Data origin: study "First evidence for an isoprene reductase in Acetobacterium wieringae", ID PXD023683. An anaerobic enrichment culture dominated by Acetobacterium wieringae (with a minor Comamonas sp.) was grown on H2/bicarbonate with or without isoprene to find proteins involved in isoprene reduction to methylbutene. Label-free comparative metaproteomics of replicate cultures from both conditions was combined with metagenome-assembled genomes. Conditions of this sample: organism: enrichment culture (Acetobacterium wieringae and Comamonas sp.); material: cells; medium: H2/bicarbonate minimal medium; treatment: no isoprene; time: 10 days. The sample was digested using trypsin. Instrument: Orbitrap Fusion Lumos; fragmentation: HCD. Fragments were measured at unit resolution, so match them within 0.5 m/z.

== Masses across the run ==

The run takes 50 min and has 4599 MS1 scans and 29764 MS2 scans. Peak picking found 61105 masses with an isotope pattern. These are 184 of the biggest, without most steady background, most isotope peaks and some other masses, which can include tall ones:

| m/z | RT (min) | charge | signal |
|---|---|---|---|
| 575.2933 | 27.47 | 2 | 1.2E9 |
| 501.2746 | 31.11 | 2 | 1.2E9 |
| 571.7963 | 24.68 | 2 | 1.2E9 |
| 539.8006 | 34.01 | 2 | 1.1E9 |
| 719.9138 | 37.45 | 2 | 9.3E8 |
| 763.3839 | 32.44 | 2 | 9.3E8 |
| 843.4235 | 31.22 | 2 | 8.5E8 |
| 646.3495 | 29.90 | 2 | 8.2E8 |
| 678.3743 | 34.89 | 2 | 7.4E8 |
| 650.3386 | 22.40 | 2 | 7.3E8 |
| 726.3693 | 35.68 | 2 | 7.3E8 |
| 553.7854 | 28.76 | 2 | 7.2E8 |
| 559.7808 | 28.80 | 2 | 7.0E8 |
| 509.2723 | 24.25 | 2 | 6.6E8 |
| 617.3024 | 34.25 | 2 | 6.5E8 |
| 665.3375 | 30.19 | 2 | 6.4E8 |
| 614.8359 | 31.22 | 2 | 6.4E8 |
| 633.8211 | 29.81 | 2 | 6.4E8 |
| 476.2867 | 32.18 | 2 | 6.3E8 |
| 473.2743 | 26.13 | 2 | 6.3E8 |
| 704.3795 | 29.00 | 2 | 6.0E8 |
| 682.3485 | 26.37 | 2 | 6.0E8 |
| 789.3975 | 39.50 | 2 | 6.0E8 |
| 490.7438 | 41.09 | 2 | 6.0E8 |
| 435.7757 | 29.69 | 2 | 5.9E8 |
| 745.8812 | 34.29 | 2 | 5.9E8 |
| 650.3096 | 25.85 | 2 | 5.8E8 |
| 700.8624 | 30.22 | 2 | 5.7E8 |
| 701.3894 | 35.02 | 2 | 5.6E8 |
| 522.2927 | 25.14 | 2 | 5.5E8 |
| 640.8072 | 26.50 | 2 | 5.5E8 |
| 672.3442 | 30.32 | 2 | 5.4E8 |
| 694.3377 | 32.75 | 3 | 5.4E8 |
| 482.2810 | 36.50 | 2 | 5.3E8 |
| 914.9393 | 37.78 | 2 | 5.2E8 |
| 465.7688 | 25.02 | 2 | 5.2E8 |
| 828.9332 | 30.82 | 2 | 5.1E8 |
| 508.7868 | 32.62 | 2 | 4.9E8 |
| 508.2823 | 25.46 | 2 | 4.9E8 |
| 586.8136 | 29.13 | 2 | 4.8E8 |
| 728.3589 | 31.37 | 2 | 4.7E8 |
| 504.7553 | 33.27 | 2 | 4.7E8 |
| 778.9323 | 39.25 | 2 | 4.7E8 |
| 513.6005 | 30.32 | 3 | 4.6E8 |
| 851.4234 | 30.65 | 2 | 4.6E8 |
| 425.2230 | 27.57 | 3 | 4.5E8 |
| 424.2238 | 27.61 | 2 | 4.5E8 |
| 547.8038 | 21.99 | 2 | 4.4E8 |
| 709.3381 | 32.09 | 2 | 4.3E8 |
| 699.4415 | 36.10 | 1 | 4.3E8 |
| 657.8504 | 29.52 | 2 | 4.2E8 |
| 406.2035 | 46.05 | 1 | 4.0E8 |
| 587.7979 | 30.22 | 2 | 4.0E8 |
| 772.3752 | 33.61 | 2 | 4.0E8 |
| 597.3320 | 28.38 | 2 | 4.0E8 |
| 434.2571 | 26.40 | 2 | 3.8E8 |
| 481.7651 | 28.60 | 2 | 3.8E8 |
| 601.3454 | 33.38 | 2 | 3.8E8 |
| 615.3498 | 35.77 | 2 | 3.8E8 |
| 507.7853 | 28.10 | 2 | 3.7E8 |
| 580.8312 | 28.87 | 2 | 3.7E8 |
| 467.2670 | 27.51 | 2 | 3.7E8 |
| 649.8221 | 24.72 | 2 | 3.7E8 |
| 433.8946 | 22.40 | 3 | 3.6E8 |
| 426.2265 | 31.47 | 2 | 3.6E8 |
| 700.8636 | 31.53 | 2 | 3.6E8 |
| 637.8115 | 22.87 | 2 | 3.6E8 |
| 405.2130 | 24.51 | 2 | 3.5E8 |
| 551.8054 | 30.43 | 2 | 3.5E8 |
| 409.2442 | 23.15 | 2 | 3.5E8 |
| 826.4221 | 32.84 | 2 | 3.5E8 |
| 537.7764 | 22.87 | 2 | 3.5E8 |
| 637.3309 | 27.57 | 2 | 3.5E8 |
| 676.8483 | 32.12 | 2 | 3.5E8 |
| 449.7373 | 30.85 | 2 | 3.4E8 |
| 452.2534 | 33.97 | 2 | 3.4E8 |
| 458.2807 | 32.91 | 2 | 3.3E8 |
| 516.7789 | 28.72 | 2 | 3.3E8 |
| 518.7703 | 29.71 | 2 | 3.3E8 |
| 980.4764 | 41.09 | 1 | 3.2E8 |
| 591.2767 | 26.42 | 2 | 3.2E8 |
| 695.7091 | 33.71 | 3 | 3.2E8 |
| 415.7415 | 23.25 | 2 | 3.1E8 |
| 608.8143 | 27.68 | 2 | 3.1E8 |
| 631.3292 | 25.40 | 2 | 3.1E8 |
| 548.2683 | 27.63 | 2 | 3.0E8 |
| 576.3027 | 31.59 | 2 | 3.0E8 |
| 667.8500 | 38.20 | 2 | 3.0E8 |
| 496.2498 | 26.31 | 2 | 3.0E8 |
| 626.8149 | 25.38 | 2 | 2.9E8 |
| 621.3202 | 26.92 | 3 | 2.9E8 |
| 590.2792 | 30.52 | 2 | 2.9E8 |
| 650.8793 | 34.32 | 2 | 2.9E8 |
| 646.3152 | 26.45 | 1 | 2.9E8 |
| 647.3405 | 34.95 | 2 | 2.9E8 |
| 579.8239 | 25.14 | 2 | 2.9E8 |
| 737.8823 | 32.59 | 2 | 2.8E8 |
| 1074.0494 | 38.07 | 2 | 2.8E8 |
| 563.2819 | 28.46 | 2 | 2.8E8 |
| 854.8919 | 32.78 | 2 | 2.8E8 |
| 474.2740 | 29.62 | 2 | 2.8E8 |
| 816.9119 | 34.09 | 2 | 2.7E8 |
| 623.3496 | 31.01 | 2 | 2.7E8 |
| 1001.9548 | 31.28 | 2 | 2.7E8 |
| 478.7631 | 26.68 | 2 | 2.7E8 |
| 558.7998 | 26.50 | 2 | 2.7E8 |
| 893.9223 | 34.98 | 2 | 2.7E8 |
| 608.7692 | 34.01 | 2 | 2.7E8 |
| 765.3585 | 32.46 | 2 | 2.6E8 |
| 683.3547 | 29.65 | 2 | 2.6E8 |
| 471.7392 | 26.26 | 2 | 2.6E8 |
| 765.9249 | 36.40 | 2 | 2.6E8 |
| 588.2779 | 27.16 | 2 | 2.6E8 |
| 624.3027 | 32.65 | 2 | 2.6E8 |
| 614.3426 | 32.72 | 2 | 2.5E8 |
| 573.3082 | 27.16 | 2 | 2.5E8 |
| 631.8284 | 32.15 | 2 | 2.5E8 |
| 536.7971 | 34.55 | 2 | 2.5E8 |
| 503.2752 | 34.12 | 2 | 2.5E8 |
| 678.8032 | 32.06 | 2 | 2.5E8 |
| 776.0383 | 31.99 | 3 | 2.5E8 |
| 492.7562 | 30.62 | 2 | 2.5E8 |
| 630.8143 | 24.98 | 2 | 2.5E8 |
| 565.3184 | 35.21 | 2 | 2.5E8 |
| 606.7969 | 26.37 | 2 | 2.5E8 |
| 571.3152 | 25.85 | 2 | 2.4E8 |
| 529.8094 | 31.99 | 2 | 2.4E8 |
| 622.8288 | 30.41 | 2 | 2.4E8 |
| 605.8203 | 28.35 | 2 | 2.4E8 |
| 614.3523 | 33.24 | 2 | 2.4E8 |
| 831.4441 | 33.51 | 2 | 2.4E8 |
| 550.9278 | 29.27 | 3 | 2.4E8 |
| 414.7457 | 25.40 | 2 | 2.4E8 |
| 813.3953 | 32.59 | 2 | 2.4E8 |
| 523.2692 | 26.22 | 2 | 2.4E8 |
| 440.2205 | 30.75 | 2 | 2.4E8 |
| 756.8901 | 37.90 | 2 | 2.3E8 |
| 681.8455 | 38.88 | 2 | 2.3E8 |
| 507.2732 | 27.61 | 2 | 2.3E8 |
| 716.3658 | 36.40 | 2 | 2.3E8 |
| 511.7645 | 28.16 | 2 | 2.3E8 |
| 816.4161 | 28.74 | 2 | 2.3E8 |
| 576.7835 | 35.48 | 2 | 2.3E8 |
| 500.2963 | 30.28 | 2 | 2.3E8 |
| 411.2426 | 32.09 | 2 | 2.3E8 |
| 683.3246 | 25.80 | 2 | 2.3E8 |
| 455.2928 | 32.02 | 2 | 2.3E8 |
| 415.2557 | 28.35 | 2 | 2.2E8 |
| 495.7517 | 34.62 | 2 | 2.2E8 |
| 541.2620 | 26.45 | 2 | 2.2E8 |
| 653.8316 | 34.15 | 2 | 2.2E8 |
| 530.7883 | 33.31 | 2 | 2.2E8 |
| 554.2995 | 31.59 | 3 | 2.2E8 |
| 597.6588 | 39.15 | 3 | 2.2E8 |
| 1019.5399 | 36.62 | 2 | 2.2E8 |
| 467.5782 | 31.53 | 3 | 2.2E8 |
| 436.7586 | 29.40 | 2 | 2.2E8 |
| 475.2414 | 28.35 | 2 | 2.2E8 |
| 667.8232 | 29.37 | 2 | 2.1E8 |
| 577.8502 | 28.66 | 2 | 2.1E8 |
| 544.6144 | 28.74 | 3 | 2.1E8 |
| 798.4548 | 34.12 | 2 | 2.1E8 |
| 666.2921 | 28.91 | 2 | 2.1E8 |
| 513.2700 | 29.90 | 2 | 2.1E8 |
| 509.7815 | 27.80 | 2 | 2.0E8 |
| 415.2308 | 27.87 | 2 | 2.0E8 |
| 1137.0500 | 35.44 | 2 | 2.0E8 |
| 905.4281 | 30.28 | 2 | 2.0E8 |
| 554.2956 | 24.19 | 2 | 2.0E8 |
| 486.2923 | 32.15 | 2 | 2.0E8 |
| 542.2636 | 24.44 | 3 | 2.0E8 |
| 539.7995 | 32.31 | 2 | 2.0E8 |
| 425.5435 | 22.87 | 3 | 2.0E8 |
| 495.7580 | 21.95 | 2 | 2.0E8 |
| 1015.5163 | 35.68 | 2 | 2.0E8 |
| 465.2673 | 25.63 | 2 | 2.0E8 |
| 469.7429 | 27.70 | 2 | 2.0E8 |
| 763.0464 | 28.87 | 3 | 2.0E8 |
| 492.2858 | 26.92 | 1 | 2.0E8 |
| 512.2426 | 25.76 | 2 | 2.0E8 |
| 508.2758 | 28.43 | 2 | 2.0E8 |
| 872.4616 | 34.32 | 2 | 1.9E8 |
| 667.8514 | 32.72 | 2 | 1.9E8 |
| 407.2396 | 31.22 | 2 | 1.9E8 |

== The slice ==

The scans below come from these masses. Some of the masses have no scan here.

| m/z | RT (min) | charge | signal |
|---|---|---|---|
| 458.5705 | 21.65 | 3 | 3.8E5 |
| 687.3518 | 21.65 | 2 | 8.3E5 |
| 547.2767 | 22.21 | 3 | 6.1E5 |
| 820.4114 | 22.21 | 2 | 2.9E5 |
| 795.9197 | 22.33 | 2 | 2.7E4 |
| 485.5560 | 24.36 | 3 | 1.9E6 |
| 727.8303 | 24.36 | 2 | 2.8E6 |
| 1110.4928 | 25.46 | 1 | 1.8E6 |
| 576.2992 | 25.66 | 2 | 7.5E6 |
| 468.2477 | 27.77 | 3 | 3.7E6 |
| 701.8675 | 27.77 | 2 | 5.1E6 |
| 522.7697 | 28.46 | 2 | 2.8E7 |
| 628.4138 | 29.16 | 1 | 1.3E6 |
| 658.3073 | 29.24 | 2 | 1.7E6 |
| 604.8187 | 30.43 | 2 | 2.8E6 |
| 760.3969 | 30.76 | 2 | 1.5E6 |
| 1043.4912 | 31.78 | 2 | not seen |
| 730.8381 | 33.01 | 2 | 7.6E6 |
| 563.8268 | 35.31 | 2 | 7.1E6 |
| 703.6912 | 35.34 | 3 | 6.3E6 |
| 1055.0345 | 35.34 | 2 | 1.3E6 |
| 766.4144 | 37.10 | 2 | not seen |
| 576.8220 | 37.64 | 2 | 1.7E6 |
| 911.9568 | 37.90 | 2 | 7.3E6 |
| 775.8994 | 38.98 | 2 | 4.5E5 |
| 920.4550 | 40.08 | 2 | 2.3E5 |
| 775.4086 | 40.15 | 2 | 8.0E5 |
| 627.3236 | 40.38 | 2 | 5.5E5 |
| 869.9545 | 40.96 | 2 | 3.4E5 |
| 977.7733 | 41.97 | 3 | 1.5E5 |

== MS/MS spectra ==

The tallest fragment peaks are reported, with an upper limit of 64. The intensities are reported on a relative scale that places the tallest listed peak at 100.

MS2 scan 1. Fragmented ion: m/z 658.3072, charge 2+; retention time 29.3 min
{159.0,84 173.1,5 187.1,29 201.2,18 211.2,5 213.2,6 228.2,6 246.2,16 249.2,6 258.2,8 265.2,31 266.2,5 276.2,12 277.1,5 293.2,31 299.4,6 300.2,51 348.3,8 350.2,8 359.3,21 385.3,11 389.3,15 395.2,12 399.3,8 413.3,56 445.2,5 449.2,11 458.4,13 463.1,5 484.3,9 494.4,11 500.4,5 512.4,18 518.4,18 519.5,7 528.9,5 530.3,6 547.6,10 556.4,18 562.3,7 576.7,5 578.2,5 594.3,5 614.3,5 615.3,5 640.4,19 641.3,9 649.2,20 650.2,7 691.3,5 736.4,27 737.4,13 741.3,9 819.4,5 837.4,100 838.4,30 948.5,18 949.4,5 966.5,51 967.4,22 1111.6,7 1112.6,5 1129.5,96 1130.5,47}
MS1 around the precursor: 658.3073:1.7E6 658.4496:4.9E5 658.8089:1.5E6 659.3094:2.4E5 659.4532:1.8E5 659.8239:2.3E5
Plausible peptides: {"SVYETSMEIEK": "high, 99%"}
Matched peaks:
ion	m/z
a2	159.0
b2	187.1
y2-H2O	258.2
y2	276.2
b3	350.2
y3	389.3
y4-H2O	500.4
y4	518.4
y4 13C	519.5
y9-H2O²⁺	556.4
b5-H2O	562.3
y6	736.4
y6 13C	737.4
y7-H2O	819.4
y7	837.4
y7 13C	838.4
y8-H2O	948.5
y8	966.5
y8 13C	967.4
y9-H2O	1111.6
y9	1129.5
y9 13C	1130.5

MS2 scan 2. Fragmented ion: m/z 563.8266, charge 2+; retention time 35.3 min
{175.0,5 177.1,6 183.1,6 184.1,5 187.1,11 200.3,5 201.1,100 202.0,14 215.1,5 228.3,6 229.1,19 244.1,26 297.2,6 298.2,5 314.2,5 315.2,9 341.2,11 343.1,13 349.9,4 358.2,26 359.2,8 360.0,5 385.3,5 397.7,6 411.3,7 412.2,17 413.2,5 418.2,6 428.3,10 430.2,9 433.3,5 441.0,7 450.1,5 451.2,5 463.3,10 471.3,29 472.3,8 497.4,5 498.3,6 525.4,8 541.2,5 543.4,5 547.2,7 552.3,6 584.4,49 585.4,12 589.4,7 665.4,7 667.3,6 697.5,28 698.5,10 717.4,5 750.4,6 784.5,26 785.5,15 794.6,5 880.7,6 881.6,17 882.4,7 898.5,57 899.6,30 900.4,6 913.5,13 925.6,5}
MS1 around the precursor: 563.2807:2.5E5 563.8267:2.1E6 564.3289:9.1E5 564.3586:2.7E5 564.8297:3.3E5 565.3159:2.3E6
Plausible peptides: {"DINSLILNPK": "high, 98%"}
Matched peaks:
ion	m/z
a2	201.1
b2	229.1
y2	244.1
a3	315.2
y3-NH3	341.2
b3	343.1
y3	358.2
y3 13C	359.2
b4-H2O	412.2
b4	430.2
y4	471.3
y4 13C	472.3
b5-H2O	525.4
b5	543.4
y5	584.4
y5 13C	585.4
y6	697.5
y6 13C	698.5
y7	784.5
y7 13C	785.5
y8-NH3	881.6
y8-NH3 13C	882.4
y8	898.5
y8 13C	899.6

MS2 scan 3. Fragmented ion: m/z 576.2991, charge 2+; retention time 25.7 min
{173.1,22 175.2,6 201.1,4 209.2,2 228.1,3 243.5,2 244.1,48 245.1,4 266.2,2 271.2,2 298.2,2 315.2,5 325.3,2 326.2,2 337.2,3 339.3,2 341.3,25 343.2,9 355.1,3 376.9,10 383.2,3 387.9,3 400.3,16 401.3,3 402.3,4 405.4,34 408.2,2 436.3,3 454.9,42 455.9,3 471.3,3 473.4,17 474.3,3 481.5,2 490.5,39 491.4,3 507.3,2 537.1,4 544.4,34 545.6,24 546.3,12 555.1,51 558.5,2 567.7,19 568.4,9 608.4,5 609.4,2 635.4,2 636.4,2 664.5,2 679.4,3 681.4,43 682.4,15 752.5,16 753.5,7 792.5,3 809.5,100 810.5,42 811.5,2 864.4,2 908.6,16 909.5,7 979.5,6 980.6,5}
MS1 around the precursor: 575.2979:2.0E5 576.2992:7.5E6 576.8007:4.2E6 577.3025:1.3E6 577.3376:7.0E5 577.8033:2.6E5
Plausible peptides: {"[Carbamyl]-EAVGAHAANIR": "fairly high, 90%"}
Matched peaks:
ion	m/z
b1	173.1
y1	175.2
b2	244.1
a3	315.2
y6²⁺	341.3
b3	343.2
y7²⁺	376.9
b4-NH3	383.2
b4	400.3
b4 13C	401.3
y3	402.3
y8²⁺	405.4
y9²⁺	454.9
b5	471.3
y4	473.4
y4 13C	474.3
y10²⁺	490.5
y5	544.4
b6	608.4
b6 13C	609.4
b7	679.4
y6	681.4
y6 13C	682.4
y7	752.5
y7 13C	753.5
y8-NH3	792.5
y8	809.5
y8 13C	810.5
b9	864.4
y9	908.6
y9 13C	909.5
y10	979.5

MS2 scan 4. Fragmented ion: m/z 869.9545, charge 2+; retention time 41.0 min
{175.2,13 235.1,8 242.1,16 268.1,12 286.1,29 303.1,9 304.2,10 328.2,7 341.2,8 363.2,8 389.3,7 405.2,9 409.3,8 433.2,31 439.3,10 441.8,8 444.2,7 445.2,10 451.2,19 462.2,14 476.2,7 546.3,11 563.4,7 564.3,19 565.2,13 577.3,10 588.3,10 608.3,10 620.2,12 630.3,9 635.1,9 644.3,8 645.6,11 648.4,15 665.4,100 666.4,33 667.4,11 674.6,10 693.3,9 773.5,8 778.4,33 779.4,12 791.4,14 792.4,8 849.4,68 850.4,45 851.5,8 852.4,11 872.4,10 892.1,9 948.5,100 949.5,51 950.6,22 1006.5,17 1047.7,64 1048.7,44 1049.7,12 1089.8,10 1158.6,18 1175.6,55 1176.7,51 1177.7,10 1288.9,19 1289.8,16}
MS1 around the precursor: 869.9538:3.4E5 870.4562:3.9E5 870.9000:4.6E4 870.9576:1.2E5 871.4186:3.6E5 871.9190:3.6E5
Plausible peptides: {"DTSFLQVVAIPEYTR": "high, 99%"}
Matched peaks:
ion	m/z
y1	175.2
b3-H2O	286.1
b3	304.2
b4-H2O	433.2
y3	439.3
b4	451.2
b5-H2O	546.3
b5	564.3
y10²⁺	588.3
y5-NH3	648.4
y5	665.4
y5 13C	666.4
b7-H2O	773.5
y6	778.4
y6 13C	779.4
b7	791.4
b7 13C	792.4
y7	849.4
y7 13C	850.4
y8	948.5
y8 13C	949.5
y9	1047.7
y9 13C	1048.7
y10-NH3	1158.6
y10	1175.6
y10 13C	1176.7
y11	1288.9
y11 13C	1289.8

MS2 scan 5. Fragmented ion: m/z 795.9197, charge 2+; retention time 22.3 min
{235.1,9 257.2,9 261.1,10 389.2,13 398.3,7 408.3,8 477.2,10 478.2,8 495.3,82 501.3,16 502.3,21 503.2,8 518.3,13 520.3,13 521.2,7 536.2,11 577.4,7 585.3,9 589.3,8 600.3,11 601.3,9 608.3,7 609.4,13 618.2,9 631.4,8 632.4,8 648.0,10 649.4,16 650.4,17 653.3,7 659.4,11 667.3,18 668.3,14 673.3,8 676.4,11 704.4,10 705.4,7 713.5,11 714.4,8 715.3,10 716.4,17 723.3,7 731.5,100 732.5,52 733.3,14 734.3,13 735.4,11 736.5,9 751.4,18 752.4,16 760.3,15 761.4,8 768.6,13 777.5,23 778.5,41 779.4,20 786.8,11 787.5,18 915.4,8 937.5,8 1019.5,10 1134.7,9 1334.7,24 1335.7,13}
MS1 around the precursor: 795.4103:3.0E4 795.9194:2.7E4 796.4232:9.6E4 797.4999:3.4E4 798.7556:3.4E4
Plausible peptides: {"KKAEDETLSTNQVK": "high, 98%"}
Matched peaks:
ion	m/z
b2	257.2
y5	589.3
b11²⁺	609.4
y11²⁺	632.4
a6	673.3
y6	676.4
p-H2O²⁺	786.8
b8	915.4
y9	1019.5
y10	1134.7
y12	1334.7
y12 13C	1335.7

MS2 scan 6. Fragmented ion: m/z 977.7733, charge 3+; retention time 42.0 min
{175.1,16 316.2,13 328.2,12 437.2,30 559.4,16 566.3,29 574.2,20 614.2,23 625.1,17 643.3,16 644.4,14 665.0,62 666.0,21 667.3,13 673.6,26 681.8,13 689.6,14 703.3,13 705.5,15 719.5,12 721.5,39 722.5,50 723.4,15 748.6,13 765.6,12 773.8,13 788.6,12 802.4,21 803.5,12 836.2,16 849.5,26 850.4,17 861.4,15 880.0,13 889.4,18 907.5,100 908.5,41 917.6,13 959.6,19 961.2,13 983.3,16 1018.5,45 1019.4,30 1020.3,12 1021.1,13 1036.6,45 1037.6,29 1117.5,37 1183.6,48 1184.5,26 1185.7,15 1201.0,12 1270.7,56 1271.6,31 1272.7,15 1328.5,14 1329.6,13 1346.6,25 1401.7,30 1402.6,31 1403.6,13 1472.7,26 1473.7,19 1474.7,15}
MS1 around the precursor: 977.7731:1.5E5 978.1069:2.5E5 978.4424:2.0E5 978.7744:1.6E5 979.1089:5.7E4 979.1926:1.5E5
Plausible peptides: {"VTDPDDMDEVQTLAMSFEGQGVEYVR": "high, 99%"}
Matched peaks:
ion	m/z
y1	175.1
b3	316.2
y3	437.2
b10²⁺	559.4
y4	566.3
b6	643.3
b13-H2O²⁺	721.5
y6	722.5
y6 13C	723.4
a8	861.4
b8	889.4
y8	907.5
y8 13C	908.5
b9	1018.5
b9 13C	1019.4
y9	1036.6
y9 13C	1037.6
b10	1117.5
y10 or b22²⁺	1183.6
y11	1270.7
y11 13C	1271.6
b12-H2O	1328.5
b12	1346.6
y12	1401.7
y12 13C	1402.6
y13	1472.7
y13 13C	1473.7

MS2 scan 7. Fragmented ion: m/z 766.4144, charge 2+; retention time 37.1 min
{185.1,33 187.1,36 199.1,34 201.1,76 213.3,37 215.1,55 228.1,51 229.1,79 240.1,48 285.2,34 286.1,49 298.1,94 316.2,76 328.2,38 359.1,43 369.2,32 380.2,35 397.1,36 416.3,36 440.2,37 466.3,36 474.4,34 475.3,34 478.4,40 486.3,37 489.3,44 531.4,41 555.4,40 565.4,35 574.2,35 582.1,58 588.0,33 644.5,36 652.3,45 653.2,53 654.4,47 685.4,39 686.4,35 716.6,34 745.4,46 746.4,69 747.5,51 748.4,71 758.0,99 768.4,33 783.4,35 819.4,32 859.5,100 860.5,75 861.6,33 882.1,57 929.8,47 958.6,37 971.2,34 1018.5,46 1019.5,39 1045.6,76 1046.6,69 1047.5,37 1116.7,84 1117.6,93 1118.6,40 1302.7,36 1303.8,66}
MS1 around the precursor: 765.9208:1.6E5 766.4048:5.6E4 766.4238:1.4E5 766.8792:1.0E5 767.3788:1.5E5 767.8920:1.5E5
Plausible peptides: {"VESVASVLN[Deamidated]TGDVLK": "medium, 65%"}
Matched peaks:
ion	m/z
a2	201.1
b2	229.1
b3	316.2
y4	474.4
b5	486.3
y5	531.4
y8	860.5
y8 13C	861.6
y10	1046.6
y10 13C	1047.5
y11	1117.6
y11 13C	1118.6
y13	1303.8

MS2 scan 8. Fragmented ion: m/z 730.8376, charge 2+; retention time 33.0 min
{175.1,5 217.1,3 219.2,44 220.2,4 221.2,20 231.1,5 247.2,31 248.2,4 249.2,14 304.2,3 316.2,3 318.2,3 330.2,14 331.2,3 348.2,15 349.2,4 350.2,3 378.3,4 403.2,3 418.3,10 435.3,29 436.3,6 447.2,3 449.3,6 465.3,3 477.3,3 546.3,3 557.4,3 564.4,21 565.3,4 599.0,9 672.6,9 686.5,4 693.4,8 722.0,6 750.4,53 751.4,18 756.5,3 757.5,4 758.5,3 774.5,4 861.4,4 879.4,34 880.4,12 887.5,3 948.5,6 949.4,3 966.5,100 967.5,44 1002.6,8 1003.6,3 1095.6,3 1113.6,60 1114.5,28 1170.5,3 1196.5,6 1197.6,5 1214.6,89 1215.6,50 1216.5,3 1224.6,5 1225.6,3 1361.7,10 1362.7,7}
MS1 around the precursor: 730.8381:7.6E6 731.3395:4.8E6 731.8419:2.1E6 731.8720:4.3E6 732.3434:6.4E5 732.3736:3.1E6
Plausible peptides: {"VFTFSEGEEPYR": "high, 99%"}
Matched peaks:
ion	m/z
y1	175.1
a2	219.2
b2	247.2
b3-H2O	330.2
b3	348.2
y3-NH3	418.3
y3	435.3
y3 13C	436.3
b4-H2O	477.3
y4-H2O	546.3
y9²⁺	557.4
y4 or b5-H2O	564.4
y10-H2O²⁺	599.0
y11-H2O²⁺	672.6
y5	693.4
p-H2O²⁺	722.0
y6	750.4
y6 13C	751.4
y7-H2O	861.4
y7	879.4
y7 13C	880.4
y8-H2O	948.5
y8	966.5
y8 13C	967.5
y9	1113.6
y9 13C	1114.5
y10-H2O	1196.5
y10	1214.6
y10 13C	1215.6
y11	1361.7
y11 13C	1362.7

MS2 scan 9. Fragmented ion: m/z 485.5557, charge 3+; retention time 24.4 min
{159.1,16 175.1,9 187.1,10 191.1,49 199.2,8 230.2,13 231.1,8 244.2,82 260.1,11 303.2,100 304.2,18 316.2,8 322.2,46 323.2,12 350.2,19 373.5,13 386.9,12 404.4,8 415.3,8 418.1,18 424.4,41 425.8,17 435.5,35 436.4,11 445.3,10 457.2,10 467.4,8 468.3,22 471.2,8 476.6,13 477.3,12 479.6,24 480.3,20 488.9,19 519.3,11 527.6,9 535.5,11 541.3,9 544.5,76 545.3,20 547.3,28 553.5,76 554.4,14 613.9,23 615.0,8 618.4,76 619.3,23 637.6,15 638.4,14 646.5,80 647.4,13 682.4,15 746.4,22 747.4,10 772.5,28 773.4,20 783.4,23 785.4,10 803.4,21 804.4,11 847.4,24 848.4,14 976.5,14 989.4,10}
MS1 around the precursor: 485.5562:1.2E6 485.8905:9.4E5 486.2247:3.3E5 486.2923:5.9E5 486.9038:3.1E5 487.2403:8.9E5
Plausible peptides: {"YWEETKAEDQR": "high, 99%"}
Matched peaks:
ion	m/z
Imm-W	159.1
y1	175.1
y2	303.2
a2	322.2
b2	350.2
y7-H2O²⁺	415.3
y7²⁺	424.4
y8²⁺	488.9
b8²⁺	519.3
y9-H2O²⁺	544.5
y4	547.3
y9²⁺	553.5
y5	618.4
y5 13C	619.3
y10²⁺	646.5
y6	746.4
y6 13C	747.4
y7	847.4
y7 13C	848.4
y8	976.5

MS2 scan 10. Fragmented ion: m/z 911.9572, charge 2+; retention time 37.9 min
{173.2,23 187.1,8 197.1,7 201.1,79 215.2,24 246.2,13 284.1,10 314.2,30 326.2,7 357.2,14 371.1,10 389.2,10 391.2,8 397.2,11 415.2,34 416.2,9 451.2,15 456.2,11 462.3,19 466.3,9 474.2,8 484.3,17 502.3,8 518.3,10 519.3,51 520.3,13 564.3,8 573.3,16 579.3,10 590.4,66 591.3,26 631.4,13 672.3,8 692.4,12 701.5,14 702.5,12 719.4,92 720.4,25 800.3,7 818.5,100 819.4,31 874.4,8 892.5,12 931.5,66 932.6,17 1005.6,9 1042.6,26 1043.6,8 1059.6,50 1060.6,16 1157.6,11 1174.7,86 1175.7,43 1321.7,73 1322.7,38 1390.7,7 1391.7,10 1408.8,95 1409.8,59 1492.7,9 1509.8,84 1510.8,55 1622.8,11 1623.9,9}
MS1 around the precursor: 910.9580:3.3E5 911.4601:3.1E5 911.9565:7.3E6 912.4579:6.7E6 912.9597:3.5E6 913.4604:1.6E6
Plausible peptides: {"AEITSFDQLVEAGSEVK": "high, 99%"}
Matched peaks:
ion	m/z
a2	173.2
b2	201.1
y2	246.2
b3	314.2
y3-H2O	357.2
b4-H2O	397.2
b4	415.2
b4 13C	416.2
y4	462.3
y9²⁺	466.3
a5	474.2
b5-H2O	484.3
y5	519.3
y5 13C	520.3
y6-NH3	573.3
y6	590.4
y6 13C	591.3
b6-H2O	631.4
y7-H2O	701.5
y7	719.4
y7 13C	720.4
y8-H2O	800.3
y8	818.5
y8 13C	819.4
b8-H2O	874.4
b8	892.5
y9	931.5
y9 13C	932.6
b9	1005.6
y10-NH3	1042.6
y10-NH3 13C	1043.6
y10	1059.6
y10 13C	1060.6
y11-NH3	1157.6
y11	1174.7
y11 13C	1175.7
y12	1321.7
y12 13C	1322.7
y13-H2O	1390.7
y13-NH3	1391.7
y13	1408.8
y13 13C	1409.8
y14-NH3	1492.7
y14	1509.8
y14 13C	1510.8
y15	1622.8
y15 13C	1623.9

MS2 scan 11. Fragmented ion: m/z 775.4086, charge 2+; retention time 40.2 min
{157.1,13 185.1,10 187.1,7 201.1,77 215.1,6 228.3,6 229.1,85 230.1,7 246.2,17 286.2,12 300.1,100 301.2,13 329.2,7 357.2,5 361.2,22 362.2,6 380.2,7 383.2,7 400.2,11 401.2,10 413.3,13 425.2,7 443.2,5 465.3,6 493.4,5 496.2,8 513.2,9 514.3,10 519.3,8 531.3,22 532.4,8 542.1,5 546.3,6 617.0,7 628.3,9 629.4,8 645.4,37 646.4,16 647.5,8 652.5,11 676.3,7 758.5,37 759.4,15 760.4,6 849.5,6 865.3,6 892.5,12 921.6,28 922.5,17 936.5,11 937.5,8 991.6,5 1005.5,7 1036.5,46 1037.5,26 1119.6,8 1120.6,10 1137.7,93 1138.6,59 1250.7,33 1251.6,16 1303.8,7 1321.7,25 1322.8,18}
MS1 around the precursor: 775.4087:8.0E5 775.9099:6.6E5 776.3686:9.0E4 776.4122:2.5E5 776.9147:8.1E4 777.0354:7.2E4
Plausible peptides: {"DIALTDYINGLDVK": "high, 99%"}
Matched peaks:
ion	m/z
a2	201.1
y2-H2O	228.3
b2	229.1
y2	246.2
b3	300.1
y3	361.2
y3 13C	362.2
b4	413.3
b5-H2O	496.2
b5	514.3
y5	531.3
y5 13C	532.4
y11-H2O²⁺	617.0
y6-NH3	628.3
b6	629.4
y6	645.4
y6 13C	646.4
y12-H2O²⁺	652.5
y7	758.5
y7 13C	759.4
y8	921.6
y8 13C	922.5
a9	991.6
y9	1036.5
y9 13C	1037.5
y10-H2O	1119.6
y10-NH3	1120.6
y10	1137.7
y10 13C	1138.6
y11	1250.7
y11 13C	1251.6
y12-H2O	1303.8
y12	1321.7
y12 13C	1322.8

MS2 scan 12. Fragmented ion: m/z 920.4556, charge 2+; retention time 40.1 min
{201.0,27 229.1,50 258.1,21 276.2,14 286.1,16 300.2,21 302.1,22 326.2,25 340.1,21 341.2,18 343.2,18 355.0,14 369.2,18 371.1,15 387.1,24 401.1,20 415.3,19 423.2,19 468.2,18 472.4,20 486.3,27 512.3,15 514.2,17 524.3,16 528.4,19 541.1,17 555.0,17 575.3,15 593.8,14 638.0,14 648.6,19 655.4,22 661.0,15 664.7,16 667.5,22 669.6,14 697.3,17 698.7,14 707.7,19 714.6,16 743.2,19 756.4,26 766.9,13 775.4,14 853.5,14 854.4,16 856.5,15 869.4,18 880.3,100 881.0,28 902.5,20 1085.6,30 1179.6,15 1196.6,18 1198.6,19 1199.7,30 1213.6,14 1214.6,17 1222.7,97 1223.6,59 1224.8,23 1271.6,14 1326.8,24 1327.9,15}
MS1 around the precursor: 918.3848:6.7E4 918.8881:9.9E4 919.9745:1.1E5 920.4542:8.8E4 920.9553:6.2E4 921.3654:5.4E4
Plausible peptides: {"IDGEVLQDTITMTFEK": "high, 99%"}
Matched peaks:
ion	m/z
b2	229.1
a3 or y2-H2O	258.1
y2	276.2
b3	286.1
b4	415.3
y3	423.2
a5	486.3
y4	524.3
y5	655.4
y6	756.4
b8-NH3	853.5
y7	869.4
y9	1085.6
y10-NH3	1196.6
y10	1213.6
y11	1326.8
y11 13C	1327.9

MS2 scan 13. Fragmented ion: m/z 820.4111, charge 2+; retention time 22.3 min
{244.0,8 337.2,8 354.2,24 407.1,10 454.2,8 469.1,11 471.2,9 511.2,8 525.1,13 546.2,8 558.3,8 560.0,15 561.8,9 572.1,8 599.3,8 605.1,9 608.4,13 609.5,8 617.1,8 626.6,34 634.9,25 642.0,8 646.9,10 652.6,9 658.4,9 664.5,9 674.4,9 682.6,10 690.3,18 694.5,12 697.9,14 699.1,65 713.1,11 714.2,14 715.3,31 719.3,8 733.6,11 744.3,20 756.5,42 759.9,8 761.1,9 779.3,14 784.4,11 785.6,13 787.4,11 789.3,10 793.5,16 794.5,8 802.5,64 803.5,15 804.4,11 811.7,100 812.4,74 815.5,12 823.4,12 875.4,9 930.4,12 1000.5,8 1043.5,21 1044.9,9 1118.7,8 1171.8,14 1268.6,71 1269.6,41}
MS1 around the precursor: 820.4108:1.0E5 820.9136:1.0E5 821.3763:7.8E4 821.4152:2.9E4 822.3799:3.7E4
Plausible peptides: {"QDKPQLDAQQQQGR": "high, 99%"}
Matched peaks:
ion	m/z
b2	244.0
b3-H2O	354.2
b4	469.1
y4-NH3	471.2
y5-NH3	599.3
y11²⁺	634.9
y12²⁺	699.1
y6	744.3
y13²⁺	756.5
p-H2O²⁺	811.7
p-NH3²⁺	812.4
y7	815.5
y8	930.4
y9	1043.5
y11	1268.6
y11 13C	1269.6

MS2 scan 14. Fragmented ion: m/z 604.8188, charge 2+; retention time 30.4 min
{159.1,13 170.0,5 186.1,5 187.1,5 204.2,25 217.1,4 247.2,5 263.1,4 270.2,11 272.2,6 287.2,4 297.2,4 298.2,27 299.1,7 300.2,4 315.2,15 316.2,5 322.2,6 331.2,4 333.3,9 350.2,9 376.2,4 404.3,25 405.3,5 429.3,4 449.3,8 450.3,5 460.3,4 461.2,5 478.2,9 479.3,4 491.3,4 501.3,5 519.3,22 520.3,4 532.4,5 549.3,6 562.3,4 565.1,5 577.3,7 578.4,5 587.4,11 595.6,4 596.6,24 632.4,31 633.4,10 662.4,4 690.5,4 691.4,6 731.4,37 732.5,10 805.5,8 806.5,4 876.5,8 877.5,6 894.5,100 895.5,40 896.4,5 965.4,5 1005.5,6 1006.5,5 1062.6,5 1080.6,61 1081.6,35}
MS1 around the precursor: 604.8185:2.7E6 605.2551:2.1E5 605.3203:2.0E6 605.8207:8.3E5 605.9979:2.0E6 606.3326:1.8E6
Plausible peptides: {"KWYVIDAEGK": "high, 99%"}
Matched peaks:
ion	m/z
Imm-W	159.1
y2-H2O	186.1
y2-NH3	187.1
y2	204.2
a2	287.2
b2-H2O	297.2
b2-NH3	298.2
b2	315.2
y3	333.3
y4	404.3
y4 13C	405.3
b3-H2O	460.3
b3-NH3	461.2
b3	478.2
b3 13C	479.3
y5-H2O	501.3
y5	519.3
y5 13C	520.3
a4	549.3
b4	577.3
y6	632.4
y6 13C	633.4
a5	662.4
b5	690.5
y7	731.4
y7 13C	732.5
b6	805.5
b6 13C	806.5
y8	894.5
y8 13C	895.5
b8	1005.5
y9	1080.6
y9 13C	1081.6

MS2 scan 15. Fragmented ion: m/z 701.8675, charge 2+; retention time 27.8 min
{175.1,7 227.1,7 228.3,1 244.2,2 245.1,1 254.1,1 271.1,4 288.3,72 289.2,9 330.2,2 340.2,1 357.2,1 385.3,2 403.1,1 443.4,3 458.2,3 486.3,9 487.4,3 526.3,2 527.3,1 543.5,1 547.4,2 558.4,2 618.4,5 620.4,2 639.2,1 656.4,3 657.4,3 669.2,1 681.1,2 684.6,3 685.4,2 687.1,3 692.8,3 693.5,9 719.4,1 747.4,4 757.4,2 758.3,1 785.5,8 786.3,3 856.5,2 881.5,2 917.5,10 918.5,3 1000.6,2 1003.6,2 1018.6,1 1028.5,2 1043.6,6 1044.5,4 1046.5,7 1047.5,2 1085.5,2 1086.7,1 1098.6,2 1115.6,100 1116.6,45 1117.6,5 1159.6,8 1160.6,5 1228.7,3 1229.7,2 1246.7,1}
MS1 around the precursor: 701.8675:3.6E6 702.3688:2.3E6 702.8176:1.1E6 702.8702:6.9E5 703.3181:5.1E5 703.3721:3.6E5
Plausible peptides: {"SRIEGLEAGSDIR": "high, 99%"}
Matched peaks:
ion	m/z
y1	175.1
b2-NH3	227.1
b2	244.2
y2-NH3	271.1
y2	288.3
a4	458.2
b4	486.3
b4 13C	487.4
y5	547.4
b11²⁺	558.4
y6	618.4
b6	656.4
y7	747.4
b7	785.5
b7 13C	786.3
b8	856.5
y9	917.5
y9 13C	918.5
b10	1000.6
y10	1046.5
y10 13C	1047.5
b11	1115.6
b11 13C	1116.6
y11	1159.6
y11 13C	1160.6
b12	1228.7
b12 13C	1229.7

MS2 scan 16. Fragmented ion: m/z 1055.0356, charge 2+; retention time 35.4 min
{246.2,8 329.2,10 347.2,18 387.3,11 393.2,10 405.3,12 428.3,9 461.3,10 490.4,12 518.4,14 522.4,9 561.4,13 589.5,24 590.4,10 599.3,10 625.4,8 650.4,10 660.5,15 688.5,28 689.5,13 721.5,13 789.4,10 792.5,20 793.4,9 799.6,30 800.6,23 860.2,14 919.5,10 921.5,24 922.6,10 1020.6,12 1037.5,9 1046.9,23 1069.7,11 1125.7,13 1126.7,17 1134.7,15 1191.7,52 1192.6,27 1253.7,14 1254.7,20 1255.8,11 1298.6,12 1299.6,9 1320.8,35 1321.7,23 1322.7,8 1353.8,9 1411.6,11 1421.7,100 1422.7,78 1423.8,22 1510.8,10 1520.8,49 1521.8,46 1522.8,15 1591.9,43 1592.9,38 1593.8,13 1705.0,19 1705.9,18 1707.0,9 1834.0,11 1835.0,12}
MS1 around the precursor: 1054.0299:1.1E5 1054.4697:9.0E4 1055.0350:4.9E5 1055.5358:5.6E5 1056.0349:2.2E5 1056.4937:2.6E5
Plausible peptides: {"KFELAVTEGNVEAAQEAFR": "high, 99%"}
Matched peaks:
ion	m/z
b3-H2O	387.3
y3	393.2
b3	405.3
a4	490.4
b4	518.4
y4	522.4
a5	561.4
b5	589.5
b5 13C	590.4
y5	650.4
a6	660.5
b6	688.5
b6 13C	689.5
y6	721.5
b7	789.4
y7	792.5
y7 13C	793.4
y8	921.5
y8 13C	922.6
y9	1020.6
y10	1134.7
y11	1191.7
y11 13C	1192.6
y12	1320.8
y12 13C	1321.7
y13	1421.7
y13 13C	1422.7
y14	1520.8
y14 13C	1521.8
y15	1591.9
y15 13C	1592.9
y16	1705.0
y16 13C	1705.9
y17	1834.0
y17 13C	1835.0

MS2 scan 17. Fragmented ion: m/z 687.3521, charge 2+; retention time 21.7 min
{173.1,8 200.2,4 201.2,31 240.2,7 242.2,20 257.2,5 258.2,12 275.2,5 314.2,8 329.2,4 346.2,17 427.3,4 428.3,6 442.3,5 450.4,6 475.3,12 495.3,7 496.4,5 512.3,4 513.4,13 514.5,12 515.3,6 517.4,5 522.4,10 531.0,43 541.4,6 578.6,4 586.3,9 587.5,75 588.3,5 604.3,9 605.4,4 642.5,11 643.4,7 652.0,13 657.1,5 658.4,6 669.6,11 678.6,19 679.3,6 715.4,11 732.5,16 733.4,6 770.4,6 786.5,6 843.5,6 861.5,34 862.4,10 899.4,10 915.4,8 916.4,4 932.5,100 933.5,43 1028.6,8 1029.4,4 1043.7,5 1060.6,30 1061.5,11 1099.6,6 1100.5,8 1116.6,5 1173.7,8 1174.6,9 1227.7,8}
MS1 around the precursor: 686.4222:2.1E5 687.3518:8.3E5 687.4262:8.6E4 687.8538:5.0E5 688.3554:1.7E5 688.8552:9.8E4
Plausible peptides: {"AELKAEQEEAQK": "high, 99%"}
Matched peaks:
ion	m/z
a2	173.1
b2	201.2
y2-H2O	257.2
y2-NH3	258.2
y2	275.2
b3	314.2
y3-NH3	329.2
y3	346.2
b4	442.3
y4	475.3
b5-H2O	495.3
b5	513.4
y9²⁺	531.0
y5-H2O	586.3
y10²⁺	587.5
y5	604.3
y5 13C	605.4
b6	642.5
y11²⁺	652.0
p-H2O²⁺	678.6
y6-NH3	715.4
y6	732.5
y6 13C	733.4
b7	770.4
y7-H2O	843.5
y7	861.5
y7 13C	862.4
b8	899.4
y8-NH3	915.4
y8-NH3 13C	916.4
y8	932.5
y8 13C	933.5
b9	1028.6
b9 13C	1029.4
y9	1060.6
y9 13C	1061.5
b10	1099.6
y10	1173.7
b11	1227.7

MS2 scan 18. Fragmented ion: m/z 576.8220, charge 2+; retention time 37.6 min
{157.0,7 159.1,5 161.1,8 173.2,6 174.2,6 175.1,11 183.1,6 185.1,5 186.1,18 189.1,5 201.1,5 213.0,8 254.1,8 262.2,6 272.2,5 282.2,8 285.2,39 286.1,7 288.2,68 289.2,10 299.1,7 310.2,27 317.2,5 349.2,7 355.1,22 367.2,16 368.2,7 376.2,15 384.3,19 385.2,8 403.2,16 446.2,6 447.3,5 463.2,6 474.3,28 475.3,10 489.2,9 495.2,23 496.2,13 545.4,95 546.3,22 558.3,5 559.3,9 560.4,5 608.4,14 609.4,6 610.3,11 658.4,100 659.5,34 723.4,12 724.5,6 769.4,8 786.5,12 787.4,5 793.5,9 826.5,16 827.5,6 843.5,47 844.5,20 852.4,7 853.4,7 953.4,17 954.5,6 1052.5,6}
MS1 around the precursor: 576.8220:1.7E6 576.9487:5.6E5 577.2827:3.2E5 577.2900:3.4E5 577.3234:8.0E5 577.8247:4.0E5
Plausible peptides: {"[Gln->pyro-Glu]-QVVGQLAADIR": "high, 99%"}
Matched peaks:
ion	m/z
y1	175.1
a2	183.1
a3	282.2
y2	288.2
b3	310.2
b4-H2O	349.2
b4	367.2
y3	403.2
y4	474.3
y4 13C	475.3
b5	495.2
y5	545.4
y5 13C	546.3
b6	608.4
b6 13C	609.4
y6	658.4
y6 13C	659.5
y7-NH3	769.4
y7	786.5
y7 13C	787.4
y8-NH3	826.5
y8-NH3 13C	827.5
y8	843.5
y8 13C	844.5

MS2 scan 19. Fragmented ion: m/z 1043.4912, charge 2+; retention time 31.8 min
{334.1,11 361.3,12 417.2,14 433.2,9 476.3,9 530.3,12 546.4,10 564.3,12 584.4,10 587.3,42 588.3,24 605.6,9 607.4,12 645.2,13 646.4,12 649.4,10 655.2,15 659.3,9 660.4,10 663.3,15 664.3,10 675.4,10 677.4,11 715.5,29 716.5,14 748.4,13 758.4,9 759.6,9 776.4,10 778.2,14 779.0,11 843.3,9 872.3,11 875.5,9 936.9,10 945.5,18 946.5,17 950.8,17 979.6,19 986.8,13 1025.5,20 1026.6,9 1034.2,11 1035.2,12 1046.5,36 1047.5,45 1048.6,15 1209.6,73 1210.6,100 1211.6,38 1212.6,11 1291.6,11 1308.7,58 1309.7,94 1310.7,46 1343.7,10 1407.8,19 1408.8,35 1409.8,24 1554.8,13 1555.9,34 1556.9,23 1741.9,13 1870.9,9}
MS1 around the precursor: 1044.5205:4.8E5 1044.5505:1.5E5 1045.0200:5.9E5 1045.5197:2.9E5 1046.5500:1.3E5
Plausible peptides: none found

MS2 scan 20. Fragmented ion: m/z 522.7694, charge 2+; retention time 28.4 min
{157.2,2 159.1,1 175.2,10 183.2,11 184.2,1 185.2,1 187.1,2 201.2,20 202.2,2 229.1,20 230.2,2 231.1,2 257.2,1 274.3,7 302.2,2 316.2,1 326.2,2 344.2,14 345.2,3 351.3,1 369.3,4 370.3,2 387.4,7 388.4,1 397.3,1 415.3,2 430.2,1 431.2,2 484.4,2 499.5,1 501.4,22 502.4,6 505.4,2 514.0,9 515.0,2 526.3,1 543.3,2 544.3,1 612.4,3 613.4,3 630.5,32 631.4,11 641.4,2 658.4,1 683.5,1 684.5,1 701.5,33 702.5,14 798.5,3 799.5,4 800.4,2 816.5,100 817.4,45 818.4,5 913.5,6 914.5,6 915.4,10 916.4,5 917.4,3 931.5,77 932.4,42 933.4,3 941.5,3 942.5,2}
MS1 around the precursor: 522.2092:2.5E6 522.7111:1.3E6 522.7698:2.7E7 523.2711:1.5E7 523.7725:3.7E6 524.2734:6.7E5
Plausible peptides: {"LDDAENLVR": "high, 99%"}
Matched peaks:
ion	m/z
y1-H2O	157.2
y1	175.2
a2	201.2
b2	229.1
y2	274.3
b3	344.2
y3-H2O	369.3
y3	387.4
y3 13C	388.4
y4-NH3	484.4
y4	501.4
y4 13C	502.4
p-H2O²⁺	514.0
y5-H2O	612.4
y5	630.5
y5 13C	631.4
y6	701.5
y6 13C	702.5
y7-H2O	798.5
y7-NH3	799.5
y7-NH3 13C	800.4
y7	816.5
y7 13C	817.4
y8-H2O	913.5
y8	931.5
y8 13C	932.4

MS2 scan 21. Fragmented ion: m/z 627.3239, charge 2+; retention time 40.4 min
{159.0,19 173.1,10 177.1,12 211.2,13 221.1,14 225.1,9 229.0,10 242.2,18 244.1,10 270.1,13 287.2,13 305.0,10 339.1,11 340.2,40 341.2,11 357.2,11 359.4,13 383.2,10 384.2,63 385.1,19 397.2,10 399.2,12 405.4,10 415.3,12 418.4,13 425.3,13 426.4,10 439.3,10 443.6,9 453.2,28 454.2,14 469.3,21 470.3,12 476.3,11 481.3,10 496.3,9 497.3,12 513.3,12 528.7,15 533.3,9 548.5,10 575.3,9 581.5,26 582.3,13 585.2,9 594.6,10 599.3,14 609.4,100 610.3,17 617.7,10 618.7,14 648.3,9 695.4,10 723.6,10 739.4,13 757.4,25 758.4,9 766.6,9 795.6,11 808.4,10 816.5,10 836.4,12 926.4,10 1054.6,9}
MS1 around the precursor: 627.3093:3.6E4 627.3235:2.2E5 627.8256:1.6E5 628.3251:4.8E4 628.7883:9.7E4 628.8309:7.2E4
Plausible peptides: unidentified

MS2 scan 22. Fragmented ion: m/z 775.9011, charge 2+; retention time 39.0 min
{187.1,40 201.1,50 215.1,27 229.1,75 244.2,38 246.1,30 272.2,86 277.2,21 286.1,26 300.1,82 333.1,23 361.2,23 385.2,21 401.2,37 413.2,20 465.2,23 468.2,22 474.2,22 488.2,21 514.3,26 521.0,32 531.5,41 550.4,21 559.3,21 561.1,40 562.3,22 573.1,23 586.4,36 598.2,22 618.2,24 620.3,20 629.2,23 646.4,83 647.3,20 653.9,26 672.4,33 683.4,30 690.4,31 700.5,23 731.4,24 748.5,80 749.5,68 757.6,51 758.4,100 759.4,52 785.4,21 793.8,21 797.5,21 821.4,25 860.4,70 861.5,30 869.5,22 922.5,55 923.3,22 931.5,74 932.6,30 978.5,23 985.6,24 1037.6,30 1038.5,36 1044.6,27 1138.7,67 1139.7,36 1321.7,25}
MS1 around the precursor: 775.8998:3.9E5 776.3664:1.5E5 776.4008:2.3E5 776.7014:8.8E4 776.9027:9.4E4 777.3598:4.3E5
Compared with scan 11, the neutral mass is about 0.99 Da heavier. Shared peaks include scan 11's b2, b3, b4, b5, b6, y2, y3 and y5.
Plausible peptides: {"DIALTDYIN[Deamidated]GLDVK": "high, 99%"}
Matched peaks:
ion	m/z
a2	201.1
b2	229.1
y2	246.1
a3	272.2
b3	300.1
y3	361.2
a4	385.2
b4	413.2
y4	474.2
b5	514.3
y5	531.5
b6	629.2
y6	646.4
y6 13C	647.3
y7	759.4
y8	922.5
y8 13C	923.3
y9	1037.6
y10	1138.7
y10 13C	1139.7

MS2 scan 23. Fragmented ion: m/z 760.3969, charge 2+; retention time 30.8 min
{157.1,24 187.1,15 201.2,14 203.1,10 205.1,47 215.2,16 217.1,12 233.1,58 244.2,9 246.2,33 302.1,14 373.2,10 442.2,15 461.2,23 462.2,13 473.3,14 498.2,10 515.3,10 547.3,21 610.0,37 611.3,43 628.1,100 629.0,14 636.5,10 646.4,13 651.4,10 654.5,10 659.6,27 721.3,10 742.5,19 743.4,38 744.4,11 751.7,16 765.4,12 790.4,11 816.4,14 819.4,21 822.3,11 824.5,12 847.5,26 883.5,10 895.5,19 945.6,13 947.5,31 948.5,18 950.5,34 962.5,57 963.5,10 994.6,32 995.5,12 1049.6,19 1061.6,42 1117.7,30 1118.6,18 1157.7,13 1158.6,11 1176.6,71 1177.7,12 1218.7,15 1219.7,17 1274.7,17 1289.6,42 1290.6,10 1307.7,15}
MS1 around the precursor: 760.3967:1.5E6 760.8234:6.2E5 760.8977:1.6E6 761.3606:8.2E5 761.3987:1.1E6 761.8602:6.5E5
Plausible peptides: {"SDVTGIKDELSEVK": "high, 99%"}
Matched peaks:
ion	m/z
b2	203.1
y2	246.2
b3	302.1
b5-H2O	442.2
y11²⁺	610.0
y12²⁺	659.6
p-H2O²⁺	751.7
b8	816.4
y7	819.4
b9	945.6
y8	947.5
y8 13C	948.5
y10	1117.7
y10 13C	1118.6
y11	1218.7
b12	1274.7

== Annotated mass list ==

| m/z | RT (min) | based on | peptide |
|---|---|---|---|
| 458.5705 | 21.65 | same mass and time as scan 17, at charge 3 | AELKAEQEEAQK |
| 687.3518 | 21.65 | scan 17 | AELKAEQEEAQK |
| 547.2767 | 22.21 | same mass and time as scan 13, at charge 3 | QDKPQLDAQQQQGR |
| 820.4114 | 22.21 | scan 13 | QDKPQLDAQQQQGR |
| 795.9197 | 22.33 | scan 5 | KKAEDETLSTNQVK |
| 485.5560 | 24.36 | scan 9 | YWEETKAEDQR |
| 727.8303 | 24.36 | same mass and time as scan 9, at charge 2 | YWEETKAEDQR |
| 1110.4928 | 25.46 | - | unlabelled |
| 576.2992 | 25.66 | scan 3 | [Carbamyl]-EAVGAHAANIR |
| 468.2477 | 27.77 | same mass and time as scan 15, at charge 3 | SRIEGLEAGSDIR |
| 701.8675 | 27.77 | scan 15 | SRIEGLEAGSDIR |
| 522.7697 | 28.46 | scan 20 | LDDAENLVR |
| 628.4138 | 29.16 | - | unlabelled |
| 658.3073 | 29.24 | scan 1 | SVYETSMEIEK |
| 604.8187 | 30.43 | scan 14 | KWYVIDAEGK |
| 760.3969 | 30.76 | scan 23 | SDVTGIKDELSEVK |
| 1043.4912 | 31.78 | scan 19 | unlabelled |
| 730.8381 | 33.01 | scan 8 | VFTFSEGEEPYR |
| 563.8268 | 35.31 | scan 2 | DINSLILNPK |
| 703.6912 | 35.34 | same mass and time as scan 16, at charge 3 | KFELAVTEGNVEAAQEAFR |
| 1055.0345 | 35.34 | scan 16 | KFELAVTEGNVEAAQEAFR |
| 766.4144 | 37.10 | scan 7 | VESVASVLN[Deamidated]TGDVLK (uncertain) |
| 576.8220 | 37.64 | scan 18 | [Gln->pyro-Glu]-QVVGQLAADIR |
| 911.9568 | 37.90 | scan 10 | AEITSFDQLVEAGSEVK |
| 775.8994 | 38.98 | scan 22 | DIALTDYIN[Deamidated]GLDVK |
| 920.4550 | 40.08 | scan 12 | IDGEVLQDTITMTFEK |
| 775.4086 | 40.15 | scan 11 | DIALTDYINGLDVK |
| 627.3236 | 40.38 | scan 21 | unlabelled |
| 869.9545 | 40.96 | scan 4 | DTSFLQVVAIPEYTR |
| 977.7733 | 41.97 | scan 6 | VTDPDDMDEVQTLAMSFEGQGVEYVR |